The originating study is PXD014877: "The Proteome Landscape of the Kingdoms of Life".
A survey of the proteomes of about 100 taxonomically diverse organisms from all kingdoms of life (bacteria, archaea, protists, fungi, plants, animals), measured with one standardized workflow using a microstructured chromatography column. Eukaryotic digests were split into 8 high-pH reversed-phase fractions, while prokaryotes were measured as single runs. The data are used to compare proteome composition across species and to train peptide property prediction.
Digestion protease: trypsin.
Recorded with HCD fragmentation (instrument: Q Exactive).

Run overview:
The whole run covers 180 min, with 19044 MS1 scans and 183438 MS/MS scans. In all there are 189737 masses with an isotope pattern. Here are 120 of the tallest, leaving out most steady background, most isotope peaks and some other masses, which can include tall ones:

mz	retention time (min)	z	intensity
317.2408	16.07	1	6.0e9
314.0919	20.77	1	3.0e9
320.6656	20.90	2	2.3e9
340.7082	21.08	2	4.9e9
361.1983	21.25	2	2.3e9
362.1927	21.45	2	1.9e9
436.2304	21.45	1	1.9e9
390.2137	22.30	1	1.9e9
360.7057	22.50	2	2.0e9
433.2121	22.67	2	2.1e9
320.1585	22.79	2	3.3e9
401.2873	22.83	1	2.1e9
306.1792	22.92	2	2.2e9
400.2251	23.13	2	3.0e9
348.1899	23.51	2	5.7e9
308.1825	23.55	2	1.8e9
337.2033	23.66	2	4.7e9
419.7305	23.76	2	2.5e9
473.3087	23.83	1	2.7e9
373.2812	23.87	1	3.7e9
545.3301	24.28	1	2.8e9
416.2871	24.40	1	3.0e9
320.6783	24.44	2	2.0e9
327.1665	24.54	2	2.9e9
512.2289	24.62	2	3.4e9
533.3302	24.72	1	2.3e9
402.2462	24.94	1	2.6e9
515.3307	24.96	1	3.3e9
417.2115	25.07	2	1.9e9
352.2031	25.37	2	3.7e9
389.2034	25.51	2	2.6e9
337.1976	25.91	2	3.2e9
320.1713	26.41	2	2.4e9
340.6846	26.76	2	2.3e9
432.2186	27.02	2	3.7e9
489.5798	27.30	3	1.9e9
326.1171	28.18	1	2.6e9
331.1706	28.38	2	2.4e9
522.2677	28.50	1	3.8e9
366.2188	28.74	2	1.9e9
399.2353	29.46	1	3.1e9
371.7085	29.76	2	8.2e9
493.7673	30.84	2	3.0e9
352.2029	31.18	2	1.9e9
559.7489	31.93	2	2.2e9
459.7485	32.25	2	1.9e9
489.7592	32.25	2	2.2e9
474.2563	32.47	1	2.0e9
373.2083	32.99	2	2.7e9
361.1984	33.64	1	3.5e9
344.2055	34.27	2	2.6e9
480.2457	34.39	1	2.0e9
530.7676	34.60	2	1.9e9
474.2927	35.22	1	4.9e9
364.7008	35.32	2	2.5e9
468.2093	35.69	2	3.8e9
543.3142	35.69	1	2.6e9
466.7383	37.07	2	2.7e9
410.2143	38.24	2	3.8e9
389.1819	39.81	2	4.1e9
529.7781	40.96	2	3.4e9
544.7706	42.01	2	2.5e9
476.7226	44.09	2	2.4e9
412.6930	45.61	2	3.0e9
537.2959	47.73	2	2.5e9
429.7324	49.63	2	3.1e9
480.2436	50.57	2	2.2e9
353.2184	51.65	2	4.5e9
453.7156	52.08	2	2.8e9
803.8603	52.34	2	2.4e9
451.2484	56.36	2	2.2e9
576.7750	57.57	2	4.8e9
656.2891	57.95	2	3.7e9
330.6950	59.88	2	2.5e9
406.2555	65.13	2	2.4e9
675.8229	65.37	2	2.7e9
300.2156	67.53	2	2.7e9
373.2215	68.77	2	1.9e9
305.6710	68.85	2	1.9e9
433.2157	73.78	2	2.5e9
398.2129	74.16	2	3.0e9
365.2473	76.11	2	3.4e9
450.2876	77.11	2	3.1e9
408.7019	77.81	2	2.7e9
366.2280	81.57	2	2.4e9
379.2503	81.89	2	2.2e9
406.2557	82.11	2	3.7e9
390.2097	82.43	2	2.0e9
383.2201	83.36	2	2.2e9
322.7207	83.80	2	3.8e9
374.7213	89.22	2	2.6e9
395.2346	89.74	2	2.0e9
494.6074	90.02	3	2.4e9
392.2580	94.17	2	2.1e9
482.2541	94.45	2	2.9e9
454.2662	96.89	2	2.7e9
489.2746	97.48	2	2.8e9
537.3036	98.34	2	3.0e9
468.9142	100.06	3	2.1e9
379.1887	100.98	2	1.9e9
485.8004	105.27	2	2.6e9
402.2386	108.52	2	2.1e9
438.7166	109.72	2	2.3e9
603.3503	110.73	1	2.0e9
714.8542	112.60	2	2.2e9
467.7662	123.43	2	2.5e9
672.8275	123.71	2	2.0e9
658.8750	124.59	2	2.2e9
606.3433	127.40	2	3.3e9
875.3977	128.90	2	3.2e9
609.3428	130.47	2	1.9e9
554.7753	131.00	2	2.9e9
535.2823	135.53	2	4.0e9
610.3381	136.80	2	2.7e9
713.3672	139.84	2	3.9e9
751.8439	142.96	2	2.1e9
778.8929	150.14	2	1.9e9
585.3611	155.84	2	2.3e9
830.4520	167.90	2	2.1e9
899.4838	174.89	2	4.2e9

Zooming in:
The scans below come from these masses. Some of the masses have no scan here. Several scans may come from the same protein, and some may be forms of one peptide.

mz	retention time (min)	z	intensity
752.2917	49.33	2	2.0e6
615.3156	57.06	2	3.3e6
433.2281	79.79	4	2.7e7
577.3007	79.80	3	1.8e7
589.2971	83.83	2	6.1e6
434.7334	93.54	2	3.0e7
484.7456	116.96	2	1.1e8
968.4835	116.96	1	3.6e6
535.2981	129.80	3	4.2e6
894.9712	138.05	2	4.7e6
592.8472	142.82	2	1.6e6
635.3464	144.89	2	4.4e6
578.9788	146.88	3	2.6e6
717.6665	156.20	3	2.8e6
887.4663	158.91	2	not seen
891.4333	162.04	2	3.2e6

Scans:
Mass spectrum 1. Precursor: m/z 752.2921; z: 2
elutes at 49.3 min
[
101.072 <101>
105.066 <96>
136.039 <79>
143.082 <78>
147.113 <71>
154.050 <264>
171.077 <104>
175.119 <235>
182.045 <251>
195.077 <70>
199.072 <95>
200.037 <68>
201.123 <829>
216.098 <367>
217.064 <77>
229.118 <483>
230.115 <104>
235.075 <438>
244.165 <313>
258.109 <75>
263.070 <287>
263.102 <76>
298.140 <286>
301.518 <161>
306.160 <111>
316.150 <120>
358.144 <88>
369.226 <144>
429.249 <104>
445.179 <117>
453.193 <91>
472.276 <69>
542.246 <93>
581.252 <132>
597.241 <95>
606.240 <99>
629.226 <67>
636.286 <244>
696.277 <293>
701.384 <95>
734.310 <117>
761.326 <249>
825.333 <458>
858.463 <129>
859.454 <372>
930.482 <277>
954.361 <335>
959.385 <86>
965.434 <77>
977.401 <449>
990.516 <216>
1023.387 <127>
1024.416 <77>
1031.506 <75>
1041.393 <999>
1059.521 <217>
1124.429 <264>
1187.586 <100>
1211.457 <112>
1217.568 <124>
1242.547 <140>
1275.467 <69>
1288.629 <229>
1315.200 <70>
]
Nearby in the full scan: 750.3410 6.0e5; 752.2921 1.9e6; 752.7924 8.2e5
Top hit: DLSM(+15.99)SEEDQM(+15.99)MR
ID confidence: high
Runners-up: DLSM(+15.99)SEEDQMM(+15.99)R - very low
The peaks do not settle the modification site.
Source protein: E3 ubiquitin-protein ligase HUWE1 (HUWE1, Q7Z6Z7, Homo sapiens)
Marked peaks, taking the likeliest candidate: imm. Q (101.072), y1 (175.119), a2 (201.123), b2 (229.118), b3-H2O (298.140), y2 (306.160), b3 (316.150), b4-H2O (445.179), y3 (453.193), y4 (581.252), y10-H2O^2 (629.226), y5 (696.277), y6-CH4SO (761.326), y6 (825.333), y7 (954.361), y8-CH4SO (977.401), y8-H2O (1023.387), y8 (1041.393), y9-CH4SO (1124.429), y10-CH4SO (1211.457), y10 (1275.467)

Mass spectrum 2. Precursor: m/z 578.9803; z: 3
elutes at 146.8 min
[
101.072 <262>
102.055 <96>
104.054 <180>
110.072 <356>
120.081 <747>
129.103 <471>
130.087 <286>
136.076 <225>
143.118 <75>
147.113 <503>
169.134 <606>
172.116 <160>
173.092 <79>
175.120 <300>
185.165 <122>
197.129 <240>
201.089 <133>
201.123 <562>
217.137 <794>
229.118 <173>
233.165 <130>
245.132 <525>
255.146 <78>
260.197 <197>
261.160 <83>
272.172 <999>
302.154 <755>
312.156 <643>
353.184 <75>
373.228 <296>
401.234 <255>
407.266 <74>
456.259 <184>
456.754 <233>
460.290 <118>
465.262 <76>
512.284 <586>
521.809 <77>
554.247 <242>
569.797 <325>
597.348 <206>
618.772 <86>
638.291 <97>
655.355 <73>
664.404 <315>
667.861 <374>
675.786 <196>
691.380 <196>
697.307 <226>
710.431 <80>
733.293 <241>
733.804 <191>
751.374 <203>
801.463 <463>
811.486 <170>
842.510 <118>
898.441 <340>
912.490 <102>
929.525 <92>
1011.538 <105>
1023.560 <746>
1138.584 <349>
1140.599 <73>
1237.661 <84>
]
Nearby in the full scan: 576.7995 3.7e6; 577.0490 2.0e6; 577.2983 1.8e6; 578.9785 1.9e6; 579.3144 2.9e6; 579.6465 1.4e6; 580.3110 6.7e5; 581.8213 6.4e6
Top hit: MLGVPVDPDTLHATLR
ID confidence: very high
Runners-up: nothing close
Source protein: E3 ubiquitin-protein ligase HUWE1 (HUWE1, Q7Z6Z7, Homo sapiens)
Marked peaks: imm. M (104.054), imm. H (110.072), y1 (175.120), a2 (217.137), b2 (245.132), b3 (302.154), internal PVD (312.156), y4 (460.290), y9^2 (512.284), y10^2 (569.797), b6 (597.348), y12^2 (667.861), y6 (710.431), y7 (811.486), y9 (1023.560), b11 (1138.584), y11 (1237.661)

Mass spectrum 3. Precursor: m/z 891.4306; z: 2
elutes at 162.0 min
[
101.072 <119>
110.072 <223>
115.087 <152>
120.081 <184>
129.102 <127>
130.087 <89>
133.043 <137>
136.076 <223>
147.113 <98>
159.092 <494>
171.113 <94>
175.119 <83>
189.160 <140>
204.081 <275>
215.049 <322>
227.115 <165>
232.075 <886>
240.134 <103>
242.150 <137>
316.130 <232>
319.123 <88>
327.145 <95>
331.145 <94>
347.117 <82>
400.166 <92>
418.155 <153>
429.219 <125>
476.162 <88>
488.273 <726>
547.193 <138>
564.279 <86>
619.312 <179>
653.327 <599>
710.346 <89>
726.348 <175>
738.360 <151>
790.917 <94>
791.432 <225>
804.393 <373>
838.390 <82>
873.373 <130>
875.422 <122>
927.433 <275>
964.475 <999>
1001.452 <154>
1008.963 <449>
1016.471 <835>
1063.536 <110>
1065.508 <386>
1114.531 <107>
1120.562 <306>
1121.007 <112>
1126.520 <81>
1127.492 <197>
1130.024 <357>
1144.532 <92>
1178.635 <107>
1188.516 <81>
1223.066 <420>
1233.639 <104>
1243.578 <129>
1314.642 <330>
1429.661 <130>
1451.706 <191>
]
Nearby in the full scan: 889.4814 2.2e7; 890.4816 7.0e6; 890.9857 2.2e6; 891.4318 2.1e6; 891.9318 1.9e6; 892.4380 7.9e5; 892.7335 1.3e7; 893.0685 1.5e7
Top hit: AC(+57.02)VSMLGVPVDPDTLHA
ID confidence: very high
Runners-up: nothing close
Source protein: E3 ubiquitin-protein ligase HUWE1 (HUWE1, Q7Z6Z7, Homo sapiens)
Marked peaks: imm. H (110.072), imm. C(cam) (133.043), a2 (204.081), y2 (227.115), b2 (232.075), b3 (331.145), b4-H2O (400.166), internal PDTLH (564.279), y6 (653.327), y9 (964.475), y10 (1063.536), y11 (1120.562), y12 (1233.639), y14 (1451.706)

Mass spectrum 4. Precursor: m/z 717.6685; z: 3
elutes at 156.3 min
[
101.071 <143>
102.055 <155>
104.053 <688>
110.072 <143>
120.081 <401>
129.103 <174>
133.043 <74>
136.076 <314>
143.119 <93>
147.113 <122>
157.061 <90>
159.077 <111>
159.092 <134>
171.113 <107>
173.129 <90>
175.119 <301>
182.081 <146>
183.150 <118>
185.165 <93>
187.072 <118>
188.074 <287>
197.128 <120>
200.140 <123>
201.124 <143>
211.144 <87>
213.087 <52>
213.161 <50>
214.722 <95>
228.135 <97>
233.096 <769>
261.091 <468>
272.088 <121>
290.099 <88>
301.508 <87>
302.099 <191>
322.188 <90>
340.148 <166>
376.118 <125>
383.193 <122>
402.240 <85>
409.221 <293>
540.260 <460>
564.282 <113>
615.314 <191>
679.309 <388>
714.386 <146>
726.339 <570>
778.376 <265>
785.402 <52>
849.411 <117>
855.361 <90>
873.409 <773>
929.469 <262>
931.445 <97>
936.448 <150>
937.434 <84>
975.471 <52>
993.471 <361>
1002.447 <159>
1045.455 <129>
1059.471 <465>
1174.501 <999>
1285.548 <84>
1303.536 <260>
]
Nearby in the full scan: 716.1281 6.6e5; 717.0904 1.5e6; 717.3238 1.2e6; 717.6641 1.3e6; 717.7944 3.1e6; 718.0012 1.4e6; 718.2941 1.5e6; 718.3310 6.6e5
Top hit: SSDPLGDTASNLGSAVDELM(+15.99)R
ID confidence: high
Runners-up: nothing close
Source protein: E3 ubiquitin-protein ligase HUWE1 (HUWE1, Q7Z6Z7, Homo sapiens)
Marked peaks: imm. E (102.055), imm. M (104.053), b2-H2O (157.061), y1 (175.119), b3-H2O (272.088), b3 (290.099), internal DPLG (383.193), y4 (564.282), y5-CH4SO (615.314), y5 (679.309), y6 (778.376), y7 (849.411), y9-CH4SO (929.469), y18^2 (931.445), y8 (936.448), y9 (993.471), b11 (1045.455), b14-NH3 (1285.548)
Probably co-isolated: MEDGEFWMSFR (2+), giving b2 (261.091), y2 (322.188), b3 (376.118), y3 (409.221), y4 (540.260), y5 (726.339), y6 (873.409), y7 (1002.447), y8 (1059.471), y9 (1174.501), y10 (1303.536)

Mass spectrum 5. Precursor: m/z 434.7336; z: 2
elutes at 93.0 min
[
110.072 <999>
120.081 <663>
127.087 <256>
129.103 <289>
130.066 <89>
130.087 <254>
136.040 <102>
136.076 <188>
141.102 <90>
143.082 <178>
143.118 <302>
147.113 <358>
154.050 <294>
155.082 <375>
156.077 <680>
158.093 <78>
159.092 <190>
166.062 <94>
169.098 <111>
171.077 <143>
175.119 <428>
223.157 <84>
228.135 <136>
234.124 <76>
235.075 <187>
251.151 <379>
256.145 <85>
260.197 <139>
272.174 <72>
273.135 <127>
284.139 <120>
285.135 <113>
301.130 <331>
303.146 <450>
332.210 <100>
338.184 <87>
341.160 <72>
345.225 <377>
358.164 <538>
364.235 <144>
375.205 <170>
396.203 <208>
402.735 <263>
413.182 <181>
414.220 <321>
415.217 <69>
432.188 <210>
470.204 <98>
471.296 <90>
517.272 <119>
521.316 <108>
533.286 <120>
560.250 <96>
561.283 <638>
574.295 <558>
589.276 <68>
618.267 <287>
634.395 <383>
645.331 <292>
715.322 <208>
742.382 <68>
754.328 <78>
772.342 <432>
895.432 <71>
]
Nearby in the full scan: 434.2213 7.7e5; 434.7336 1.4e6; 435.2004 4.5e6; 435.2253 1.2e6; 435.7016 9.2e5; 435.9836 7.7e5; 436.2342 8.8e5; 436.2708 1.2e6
Top hit: SM(+15.99)LNFLK
ID confidence: low
Runners-up: nothing close
Source protein: E3 ubiquitin-protein ligase HUWE1 (HUWE1, Q7Z6Z7, Homo sapiens), if the peptide is right
Marked peaks: imm. F (120.081), y1-H2O (129.103), y1-NH3 (130.087), y1 (147.113), b2-CH4SO (171.077), b2 (235.075), y2 (260.197), parent-CH4SO^2 (402.735), y4 (521.316), y5 (634.395)

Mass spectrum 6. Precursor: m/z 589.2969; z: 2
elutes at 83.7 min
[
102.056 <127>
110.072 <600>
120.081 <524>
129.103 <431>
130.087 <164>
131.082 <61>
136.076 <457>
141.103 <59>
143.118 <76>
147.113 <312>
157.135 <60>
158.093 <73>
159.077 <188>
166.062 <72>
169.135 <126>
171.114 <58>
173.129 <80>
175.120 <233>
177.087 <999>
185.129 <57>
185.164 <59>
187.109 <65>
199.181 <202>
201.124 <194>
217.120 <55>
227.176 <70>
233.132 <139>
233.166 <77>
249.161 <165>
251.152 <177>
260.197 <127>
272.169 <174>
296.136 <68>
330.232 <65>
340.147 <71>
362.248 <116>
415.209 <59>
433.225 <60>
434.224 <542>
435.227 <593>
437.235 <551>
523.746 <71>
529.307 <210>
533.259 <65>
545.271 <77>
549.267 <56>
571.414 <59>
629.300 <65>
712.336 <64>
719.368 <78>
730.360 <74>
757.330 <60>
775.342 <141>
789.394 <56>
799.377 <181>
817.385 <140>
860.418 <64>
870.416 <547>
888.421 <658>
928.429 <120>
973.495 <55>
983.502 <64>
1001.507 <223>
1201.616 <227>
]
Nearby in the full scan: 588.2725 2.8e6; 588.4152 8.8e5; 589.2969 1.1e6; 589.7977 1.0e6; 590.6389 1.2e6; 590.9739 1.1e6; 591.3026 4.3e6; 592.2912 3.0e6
Top hit: LFGHSSTSALSA
ID confidence: very high
Runners-up: nothing close
Source protein: E3 ubiquitin-protein ligase HUWE1 (HUWE1, Q7Z6Z7, Homo sapiens)
Marked peaks: imm. H (110.072), imm. F (120.081), internal AL-CO (157.135), y2-H2O (159.077), internal LS-CO (173.129), y2 (177.087), internal AL (185.129), internal LS (201.124), a2 (233.166), b4-H2O (437.235), y11-H2O^2 (523.746), b6 (629.300), b7-H2O (712.336), b7 (730.360), a8 (789.394), b8-H2O (799.377), b8 (817.385), y9 (860.418), b9-H2O (870.416), b9 (888.421), b10-H2O (983.502), b10 (1001.507)

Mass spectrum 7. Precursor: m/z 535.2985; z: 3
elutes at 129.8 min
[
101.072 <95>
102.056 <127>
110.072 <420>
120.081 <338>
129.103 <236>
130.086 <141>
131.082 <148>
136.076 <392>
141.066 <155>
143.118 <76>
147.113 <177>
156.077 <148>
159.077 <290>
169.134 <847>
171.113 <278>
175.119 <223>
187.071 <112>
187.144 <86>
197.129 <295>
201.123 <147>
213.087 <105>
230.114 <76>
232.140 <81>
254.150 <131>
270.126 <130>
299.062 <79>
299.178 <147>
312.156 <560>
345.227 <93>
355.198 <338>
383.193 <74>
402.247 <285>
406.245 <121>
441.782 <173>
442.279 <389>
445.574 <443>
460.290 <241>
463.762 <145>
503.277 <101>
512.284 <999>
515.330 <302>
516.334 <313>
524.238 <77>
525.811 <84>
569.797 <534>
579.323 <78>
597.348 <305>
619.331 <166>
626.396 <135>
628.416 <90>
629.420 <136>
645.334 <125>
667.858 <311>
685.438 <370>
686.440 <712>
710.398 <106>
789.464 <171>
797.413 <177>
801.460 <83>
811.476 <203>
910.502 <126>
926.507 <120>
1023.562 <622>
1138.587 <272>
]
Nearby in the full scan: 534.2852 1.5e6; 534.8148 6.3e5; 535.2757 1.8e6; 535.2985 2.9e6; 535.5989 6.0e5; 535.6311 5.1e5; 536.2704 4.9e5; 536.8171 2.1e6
Against scan 2, this peptide measures about 131.05 Da lighter. Recurring here: scan 2's y1, y4, y7, y9, y9^2, y10^2 and y12^2. Shifted by that mass: scan 2's b3 to 171.113 (b2 here).
Top hit: LGVPVDPDTLHATLR
ID confidence: very high
Runners-up: nothing close
Source protein: E3 ubiquitin-protein ligase HUWE1 (HUWE1, Q7Z6Z7, Homo sapiens)
Marked peaks: imm. H (110.072), a2 (143.118), b2 (171.113), y1 (175.119), internal GVP (254.150), y5^2 (299.178), internal PVD (312.156), y7^2 (406.245), y4-H2O (442.279), y12^3 (445.574), y4 (460.290), y8^2 (463.762), y9-H2O^2 (503.277), y9^2 (512.284), internal PVDPD (524.238), y10^2 (569.797), y5 (597.348), y11^2 (619.331), y12^2 (667.858), y7 (811.476), y8 (926.507), y9 (1023.562), y10 (1138.587)

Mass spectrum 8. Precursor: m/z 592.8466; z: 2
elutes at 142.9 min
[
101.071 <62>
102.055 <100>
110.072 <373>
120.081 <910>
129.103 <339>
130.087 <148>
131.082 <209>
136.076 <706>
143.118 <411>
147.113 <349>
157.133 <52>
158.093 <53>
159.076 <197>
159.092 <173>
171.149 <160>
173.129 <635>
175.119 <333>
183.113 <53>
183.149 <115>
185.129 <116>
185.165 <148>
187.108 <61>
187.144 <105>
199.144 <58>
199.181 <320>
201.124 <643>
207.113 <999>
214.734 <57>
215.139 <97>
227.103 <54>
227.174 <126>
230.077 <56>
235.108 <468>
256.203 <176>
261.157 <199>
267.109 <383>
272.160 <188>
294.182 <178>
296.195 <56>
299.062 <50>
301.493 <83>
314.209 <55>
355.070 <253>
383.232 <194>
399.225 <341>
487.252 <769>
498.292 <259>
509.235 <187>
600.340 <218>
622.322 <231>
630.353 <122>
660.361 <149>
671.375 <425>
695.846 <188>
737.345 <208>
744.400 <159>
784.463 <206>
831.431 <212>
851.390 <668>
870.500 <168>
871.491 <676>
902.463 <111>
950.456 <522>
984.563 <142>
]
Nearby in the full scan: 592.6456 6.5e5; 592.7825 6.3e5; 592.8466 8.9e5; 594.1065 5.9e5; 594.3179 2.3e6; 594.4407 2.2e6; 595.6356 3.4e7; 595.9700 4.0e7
Top hit: SLISIALPENK
ID confidence: very high
Runners-up: nothing close
Source protein: E3 ubiquitin-protein ligase HUWE1 (HUWE1, Q7Z6Z7, Homo sapiens)
Marked peaks: imm. E (102.055), y1-H2O (129.103), y1-NH3 (130.087), y1 (147.113), a2 (173.129), b2-H2O (183.113), b2 (201.124), y2 (261.157), internal SIA (272.160), b3-H2O (296.195), b3 (314.209), b4-H2O (383.232), y4 (487.252), y5 (600.340), y6 (671.375), y7 (784.463), y8 (871.491), y9 (984.563)

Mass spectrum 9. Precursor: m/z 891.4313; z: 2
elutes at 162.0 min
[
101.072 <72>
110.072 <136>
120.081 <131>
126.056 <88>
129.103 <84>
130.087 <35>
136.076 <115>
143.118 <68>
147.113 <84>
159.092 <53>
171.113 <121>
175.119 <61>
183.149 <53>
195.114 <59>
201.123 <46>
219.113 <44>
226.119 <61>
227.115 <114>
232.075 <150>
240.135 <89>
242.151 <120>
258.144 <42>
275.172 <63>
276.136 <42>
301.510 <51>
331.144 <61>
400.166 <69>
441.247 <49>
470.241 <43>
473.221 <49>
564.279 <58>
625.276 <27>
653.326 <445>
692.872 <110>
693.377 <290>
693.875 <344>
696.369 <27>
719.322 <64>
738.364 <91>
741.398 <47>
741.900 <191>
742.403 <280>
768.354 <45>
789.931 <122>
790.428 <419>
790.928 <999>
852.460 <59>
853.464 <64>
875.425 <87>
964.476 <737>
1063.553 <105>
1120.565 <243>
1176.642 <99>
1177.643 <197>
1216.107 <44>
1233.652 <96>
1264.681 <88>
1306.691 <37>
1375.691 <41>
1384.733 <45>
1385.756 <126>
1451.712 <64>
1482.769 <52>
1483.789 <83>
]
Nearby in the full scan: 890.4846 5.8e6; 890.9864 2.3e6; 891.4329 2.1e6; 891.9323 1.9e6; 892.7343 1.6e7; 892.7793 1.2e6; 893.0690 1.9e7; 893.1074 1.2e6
The same precursor as scan 3 and at about the same time. The peaks in common include scan 3's b3, y2, y6, y9, y10, y11, y12 and y14.
Top hit: AC(+57.02)VSMLGVPVDPDTLHA
ID confidence: very high
Runners-up: nothing close
Source protein: E3 ubiquitin-protein ligase HUWE1 (HUWE1, Q7Z6Z7, Homo sapiens)
Marked peaks: imm. H (110.072), y2 (227.115), b2 (232.075), b3 (331.144), b4-H2O (400.166), y4 (441.247), internal PDTLH (564.279), y6 (653.326), b7 (719.322), y7 (768.354), y9 (964.476), y10 (1063.553), y11 (1120.565), y12 (1233.652), y14 (1451.712)

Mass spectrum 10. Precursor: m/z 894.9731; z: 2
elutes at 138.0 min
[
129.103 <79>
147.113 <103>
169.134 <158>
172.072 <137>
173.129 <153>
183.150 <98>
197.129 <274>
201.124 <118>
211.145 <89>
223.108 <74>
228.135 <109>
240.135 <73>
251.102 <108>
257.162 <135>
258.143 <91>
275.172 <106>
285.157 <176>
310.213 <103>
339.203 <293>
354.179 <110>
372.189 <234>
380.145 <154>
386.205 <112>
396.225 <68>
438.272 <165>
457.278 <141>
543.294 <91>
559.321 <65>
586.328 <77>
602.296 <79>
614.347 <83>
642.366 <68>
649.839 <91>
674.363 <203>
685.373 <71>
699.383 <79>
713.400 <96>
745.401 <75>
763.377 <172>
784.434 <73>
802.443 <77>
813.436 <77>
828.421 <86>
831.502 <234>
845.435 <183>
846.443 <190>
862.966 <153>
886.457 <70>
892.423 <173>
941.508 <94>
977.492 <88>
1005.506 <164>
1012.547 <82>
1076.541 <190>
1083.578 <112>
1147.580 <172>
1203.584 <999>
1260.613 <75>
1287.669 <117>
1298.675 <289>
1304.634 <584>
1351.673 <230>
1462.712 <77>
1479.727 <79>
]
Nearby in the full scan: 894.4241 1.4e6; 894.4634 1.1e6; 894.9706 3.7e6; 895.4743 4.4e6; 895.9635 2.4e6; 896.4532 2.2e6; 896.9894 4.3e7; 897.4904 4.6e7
Top hit: VPLQGFAALEGM(+15.99)NGIQK
ID confidence: very high
Runners-up: nothing close
Source protein: E3 ubiquitin-protein ligase HUWE1 (HUWE1, Q7Z6Z7, Homo sapiens)
Marked peaks: y1-H2O (129.103), y1 (147.113), a2 (169.134), b2 (197.129), y2-H2O (257.162), y2-NH3 (258.143), y2 (275.172), internal NGI (285.157), b3 (310.213), internal PLQ (339.203), internal PLQG (396.225), b4 (438.272), internal PLQGF (543.294), y5 (559.321), b6 (642.366), y7-CH4SO (699.383), b7 (713.400), y7 (763.377), b8 (784.434), y16-CH4SO^2 (813.436), y8-CH4SO (828.421), y16^2 (845.435), parent-CH4SO^2 (862.966), parent-NH3^2 (886.457), y8 (892.423), y9-CH4SO (941.508), y9 (1005.506), y10-CH4SO (1012.547), y10 (1076.541), b11 (1083.578), y11 (1147.580), y13-CH4SO (1287.669), y13 (1351.673), y14-NH3 (1462.712), y14 (1479.727)

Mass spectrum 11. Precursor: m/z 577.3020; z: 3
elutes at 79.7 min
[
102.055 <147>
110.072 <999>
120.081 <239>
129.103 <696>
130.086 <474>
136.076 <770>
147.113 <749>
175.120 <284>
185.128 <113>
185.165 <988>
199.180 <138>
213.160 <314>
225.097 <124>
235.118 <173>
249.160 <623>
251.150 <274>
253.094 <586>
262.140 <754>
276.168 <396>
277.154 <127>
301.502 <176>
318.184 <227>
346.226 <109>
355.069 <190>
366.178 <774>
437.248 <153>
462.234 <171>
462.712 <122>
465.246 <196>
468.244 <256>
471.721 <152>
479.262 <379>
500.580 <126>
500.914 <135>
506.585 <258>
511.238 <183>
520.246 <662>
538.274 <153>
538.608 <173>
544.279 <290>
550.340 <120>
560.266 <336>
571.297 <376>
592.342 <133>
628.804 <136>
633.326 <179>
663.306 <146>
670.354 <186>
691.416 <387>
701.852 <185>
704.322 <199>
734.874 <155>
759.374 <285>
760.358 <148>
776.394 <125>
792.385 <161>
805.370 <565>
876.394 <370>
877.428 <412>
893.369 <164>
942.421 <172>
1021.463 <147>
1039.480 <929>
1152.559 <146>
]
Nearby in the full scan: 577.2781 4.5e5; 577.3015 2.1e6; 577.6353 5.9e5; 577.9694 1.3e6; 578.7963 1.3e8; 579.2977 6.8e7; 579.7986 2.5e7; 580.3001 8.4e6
Top hit: VLDHLLPHTQNAEDK
ID confidence: very high
Runners-up: nothing close
Source protein: E3 ubiquitin-protein ligase HUWE1 (HUWE1, Q7Z6Z7, Homo sapiens)
Marked peaks: imm. E (102.055), imm. H (110.072), y1-H2O (129.103), y1-NH3 (130.086), y1 (147.113), a2 (185.165), b2 (213.160), internal DH-CO (225.097), internal PH (235.118), internal HL (251.150), internal DH (253.094), y2 (262.140), internal LDH (366.178), a4 (437.248), y8-H2O^2 (462.712), b4 (465.246), y12^3 (468.244), y8^2 (471.721), internal LDHL (479.262), y13^3 (506.585), y9-H2O^2 (511.238), y9^2 (520.246), y14^3 (544.279), parent-H2O^3 (571.297), y11^2 (633.326), b12^2 (670.354), b6 (691.416), y12^2 (701.852), y6 (704.322), b13^2 (734.874), y13^2 (759.374), b14^2 (792.385), y7 (805.370), y8 (942.421), y9-H2O (1021.463), y9 (1039.480), y10 (1152.559)

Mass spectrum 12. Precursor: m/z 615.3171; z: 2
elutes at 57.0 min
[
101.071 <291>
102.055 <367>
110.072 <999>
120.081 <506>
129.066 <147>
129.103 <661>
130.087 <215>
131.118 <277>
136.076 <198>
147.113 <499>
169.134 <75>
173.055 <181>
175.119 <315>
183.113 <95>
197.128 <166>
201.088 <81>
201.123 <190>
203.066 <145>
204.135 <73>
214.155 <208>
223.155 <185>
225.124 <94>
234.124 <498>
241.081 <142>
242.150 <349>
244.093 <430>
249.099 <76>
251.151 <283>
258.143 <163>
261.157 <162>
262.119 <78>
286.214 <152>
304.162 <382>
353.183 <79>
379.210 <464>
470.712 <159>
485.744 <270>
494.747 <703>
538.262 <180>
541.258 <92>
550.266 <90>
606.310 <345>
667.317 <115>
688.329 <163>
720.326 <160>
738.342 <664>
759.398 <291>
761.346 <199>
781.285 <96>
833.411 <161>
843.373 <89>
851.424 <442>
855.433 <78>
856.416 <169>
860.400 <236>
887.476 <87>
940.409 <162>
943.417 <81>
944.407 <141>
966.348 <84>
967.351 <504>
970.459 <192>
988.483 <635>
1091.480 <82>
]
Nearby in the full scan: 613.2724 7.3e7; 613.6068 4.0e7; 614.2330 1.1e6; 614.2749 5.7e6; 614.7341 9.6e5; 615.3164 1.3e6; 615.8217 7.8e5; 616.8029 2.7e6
Top hit: LQHLAESW(+3.99)GGK
ID confidence: high
Runners-up: nothing close
Source protein: E3 ubiquitin-protein ligase HUWE1 (HUWE1, Q7Z6Z7, Homo sapiens)
Marked peaks: imm. Q (101.071), imm. E (102.055), imm. H (110.072), y1-H2O (129.103), y1-NH3 (130.087), y1 (147.113), internal AE (201.088), y2 (204.135), a2 (214.155), internal HL-CO (223.155), b2-NH3 (225.124), b2 (242.150), internal HL (251.151), y3 (261.157), b3 (379.210), y9-H2O^2 (485.744), y9^2 (494.747), y5 (538.262), y10-NH3^2 (550.266), parent-H2O^2 (606.310), y7-H2O (720.326), y7 (738.342), y8-H2O (833.411), y8 (851.424), y9 (988.483)

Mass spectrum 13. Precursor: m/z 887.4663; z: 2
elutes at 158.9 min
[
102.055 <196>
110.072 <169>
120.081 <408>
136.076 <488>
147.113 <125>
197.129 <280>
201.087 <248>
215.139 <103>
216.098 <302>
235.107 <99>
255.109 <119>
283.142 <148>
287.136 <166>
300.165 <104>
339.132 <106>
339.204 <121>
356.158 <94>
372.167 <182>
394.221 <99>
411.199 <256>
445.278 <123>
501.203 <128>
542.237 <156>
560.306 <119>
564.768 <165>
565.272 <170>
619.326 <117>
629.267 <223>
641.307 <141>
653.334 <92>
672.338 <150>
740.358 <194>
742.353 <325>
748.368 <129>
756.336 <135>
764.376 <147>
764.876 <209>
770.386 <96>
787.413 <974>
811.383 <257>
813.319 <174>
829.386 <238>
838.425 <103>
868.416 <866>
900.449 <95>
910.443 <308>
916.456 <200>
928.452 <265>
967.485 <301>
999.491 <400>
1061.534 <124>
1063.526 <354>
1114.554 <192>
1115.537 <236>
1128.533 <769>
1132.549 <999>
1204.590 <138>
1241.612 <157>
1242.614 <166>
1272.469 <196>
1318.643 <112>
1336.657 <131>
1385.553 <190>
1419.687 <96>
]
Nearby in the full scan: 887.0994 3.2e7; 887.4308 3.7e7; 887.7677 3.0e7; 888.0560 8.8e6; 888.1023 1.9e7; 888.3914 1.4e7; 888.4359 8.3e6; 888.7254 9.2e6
Compared with scan 10, this peptide measures about 15.01 Da lighter. The peaks in common include that scan's b2 and y1. Moved by the same mass: that scan's y7 to 748.368, y10 to 1061.534, y13 to 1336.657.
Top hit: VPLQGFAALEGMN(+0.98)GIQK
ID confidence: moderate
Runners-up: nothing close
Source protein: E3 ubiquitin-protein ligase HUWE1 (HUWE1, Q7Z6Z7, Homo sapiens), if the peptide is right
Marked peaks: imm. E (102.055), imm. F (120.081), y1 (147.113), b2 (197.129), internal PLQ (339.204), y4 (445.278), y5 (560.306), y7 (748.368), y10 (1061.534), y11-H2O (1114.554), y11-NH3 (1115.537), y13-H2O (1318.643), y13 (1336.657)

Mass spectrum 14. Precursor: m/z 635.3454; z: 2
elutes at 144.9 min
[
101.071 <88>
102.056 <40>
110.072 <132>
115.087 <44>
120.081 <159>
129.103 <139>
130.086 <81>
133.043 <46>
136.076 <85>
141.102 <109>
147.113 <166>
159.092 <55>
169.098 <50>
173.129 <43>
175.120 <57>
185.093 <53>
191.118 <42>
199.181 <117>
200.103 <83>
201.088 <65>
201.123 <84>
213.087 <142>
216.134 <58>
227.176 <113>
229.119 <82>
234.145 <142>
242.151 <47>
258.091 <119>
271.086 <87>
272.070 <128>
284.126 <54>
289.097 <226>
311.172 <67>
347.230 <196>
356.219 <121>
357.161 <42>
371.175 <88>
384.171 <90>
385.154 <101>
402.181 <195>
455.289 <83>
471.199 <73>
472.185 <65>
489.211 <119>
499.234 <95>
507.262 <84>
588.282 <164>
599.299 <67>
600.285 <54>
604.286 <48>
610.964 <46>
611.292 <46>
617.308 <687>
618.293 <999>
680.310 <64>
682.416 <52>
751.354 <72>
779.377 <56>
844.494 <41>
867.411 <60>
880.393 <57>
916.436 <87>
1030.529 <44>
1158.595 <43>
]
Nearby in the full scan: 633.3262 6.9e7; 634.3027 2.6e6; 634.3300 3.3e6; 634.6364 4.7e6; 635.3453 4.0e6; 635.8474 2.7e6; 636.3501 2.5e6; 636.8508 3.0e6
Top hit: LLVENLPPC(+57.02)SK
ID confidence: low
Runners-up: LLEVVQPC(+57.02)LQA - very low
More than one peptide fits the precursor and some of the fragments.
Marked peaks, taking the likeliest candidate: imm. E (102.056), y1-H2O (129.103), y1-NH3 (130.086), imm. C(cam) (133.043), y1 (147.113), a2 (199.181), y2-H2O (216.134), b2 (227.176), y2 (234.145), b4 (455.289), y5 (588.282), b6 (682.416)

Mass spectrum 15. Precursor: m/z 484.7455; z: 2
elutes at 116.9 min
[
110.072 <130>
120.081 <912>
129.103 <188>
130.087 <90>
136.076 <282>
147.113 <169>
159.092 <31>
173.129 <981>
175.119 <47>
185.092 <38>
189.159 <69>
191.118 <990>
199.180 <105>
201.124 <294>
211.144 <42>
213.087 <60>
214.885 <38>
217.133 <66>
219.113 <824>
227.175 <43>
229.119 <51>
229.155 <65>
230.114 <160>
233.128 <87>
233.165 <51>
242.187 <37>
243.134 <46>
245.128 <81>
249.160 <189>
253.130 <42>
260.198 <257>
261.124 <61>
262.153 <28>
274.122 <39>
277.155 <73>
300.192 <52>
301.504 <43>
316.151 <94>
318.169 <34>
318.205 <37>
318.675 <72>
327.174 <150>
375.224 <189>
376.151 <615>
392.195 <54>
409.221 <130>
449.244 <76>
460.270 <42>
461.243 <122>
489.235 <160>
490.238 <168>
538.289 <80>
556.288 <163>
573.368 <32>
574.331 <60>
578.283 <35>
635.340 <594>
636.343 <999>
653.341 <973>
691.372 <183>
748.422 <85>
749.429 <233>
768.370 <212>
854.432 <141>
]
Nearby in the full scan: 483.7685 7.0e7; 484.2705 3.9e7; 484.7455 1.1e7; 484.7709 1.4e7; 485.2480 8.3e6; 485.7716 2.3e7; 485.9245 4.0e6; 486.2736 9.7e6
Top hit: SLDPFFSR
ID confidence: very high
Runners-up: nothing close
Source protein: E3 ubiquitin-protein ligase HUWE1 (HUWE1, Q7Z6Z7, Homo sapiens)
Marked peaks: imm. F (120.081), a2 (173.129), y1 (175.119), b2 (201.124), y2-NH3 (245.128), y2 (262.153), b3 (316.151), y5-H2O^2 (318.169), y5^2 (327.174), y3-NH3 (392.195), y3 (409.221), y4 (556.288), y5 (653.341), y6 (768.370)

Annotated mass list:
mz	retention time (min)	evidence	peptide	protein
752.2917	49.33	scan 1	DLSM(+15.99)SEEDQM(+15.99)MR (site uncertain)	HUWE1
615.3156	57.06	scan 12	LQHLAESW(+3.99)GGK	HUWE1
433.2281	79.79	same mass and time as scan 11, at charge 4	VLDHLLPHTQNAEDK	HUWE1
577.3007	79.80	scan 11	VLDHLLPHTQNAEDK	HUWE1
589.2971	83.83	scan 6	LFGHSSTSALSA	HUWE1
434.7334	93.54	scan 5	SM(+15.99)LNFLK (uncertain)	HUWE1, if the peptide is right
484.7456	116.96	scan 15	SLDPFFSR	HUWE1
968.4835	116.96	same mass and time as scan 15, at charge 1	SLDPFFSR	HUWE1
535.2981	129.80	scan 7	LGVPVDPDTLHATLR	HUWE1
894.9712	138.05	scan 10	VPLQGFAALEGM(+15.99)NGIQK	HUWE1
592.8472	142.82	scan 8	SLISIALPENK	HUWE1
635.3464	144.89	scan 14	LLVENLPPC(+57.02)SK (uncertain)	-
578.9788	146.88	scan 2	MLGVPVDPDTLHATLR	HUWE1
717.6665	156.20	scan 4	SSDPLGDTASNLGSAVDELM(+15.99)R	HUWE1
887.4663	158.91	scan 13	VPLQGFAALEGMN(+0.98)GIQK (uncertain)	HUWE1, if the peptide is right
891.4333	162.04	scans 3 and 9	AC(+57.02)VSMLGVPVDPDTLHA	HUWE1

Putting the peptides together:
- Scans 1, 2, 3, 4, 6, 7, 8, 9, 10, 11, 12 and 15: 11 peptides of E3 ubiquitin-protein ligase HUWE1 (HUWE1, Q7Z6Z7, Homo sapiens). These scans cover residues 163-173, 648-668, 1366-1377, 1761-1780, 2112-2126, 3112-3123, 3458-3468, 3930-3937 and 4306-4322 of its 4374 residues. Scans 5 and 13 may belong here too.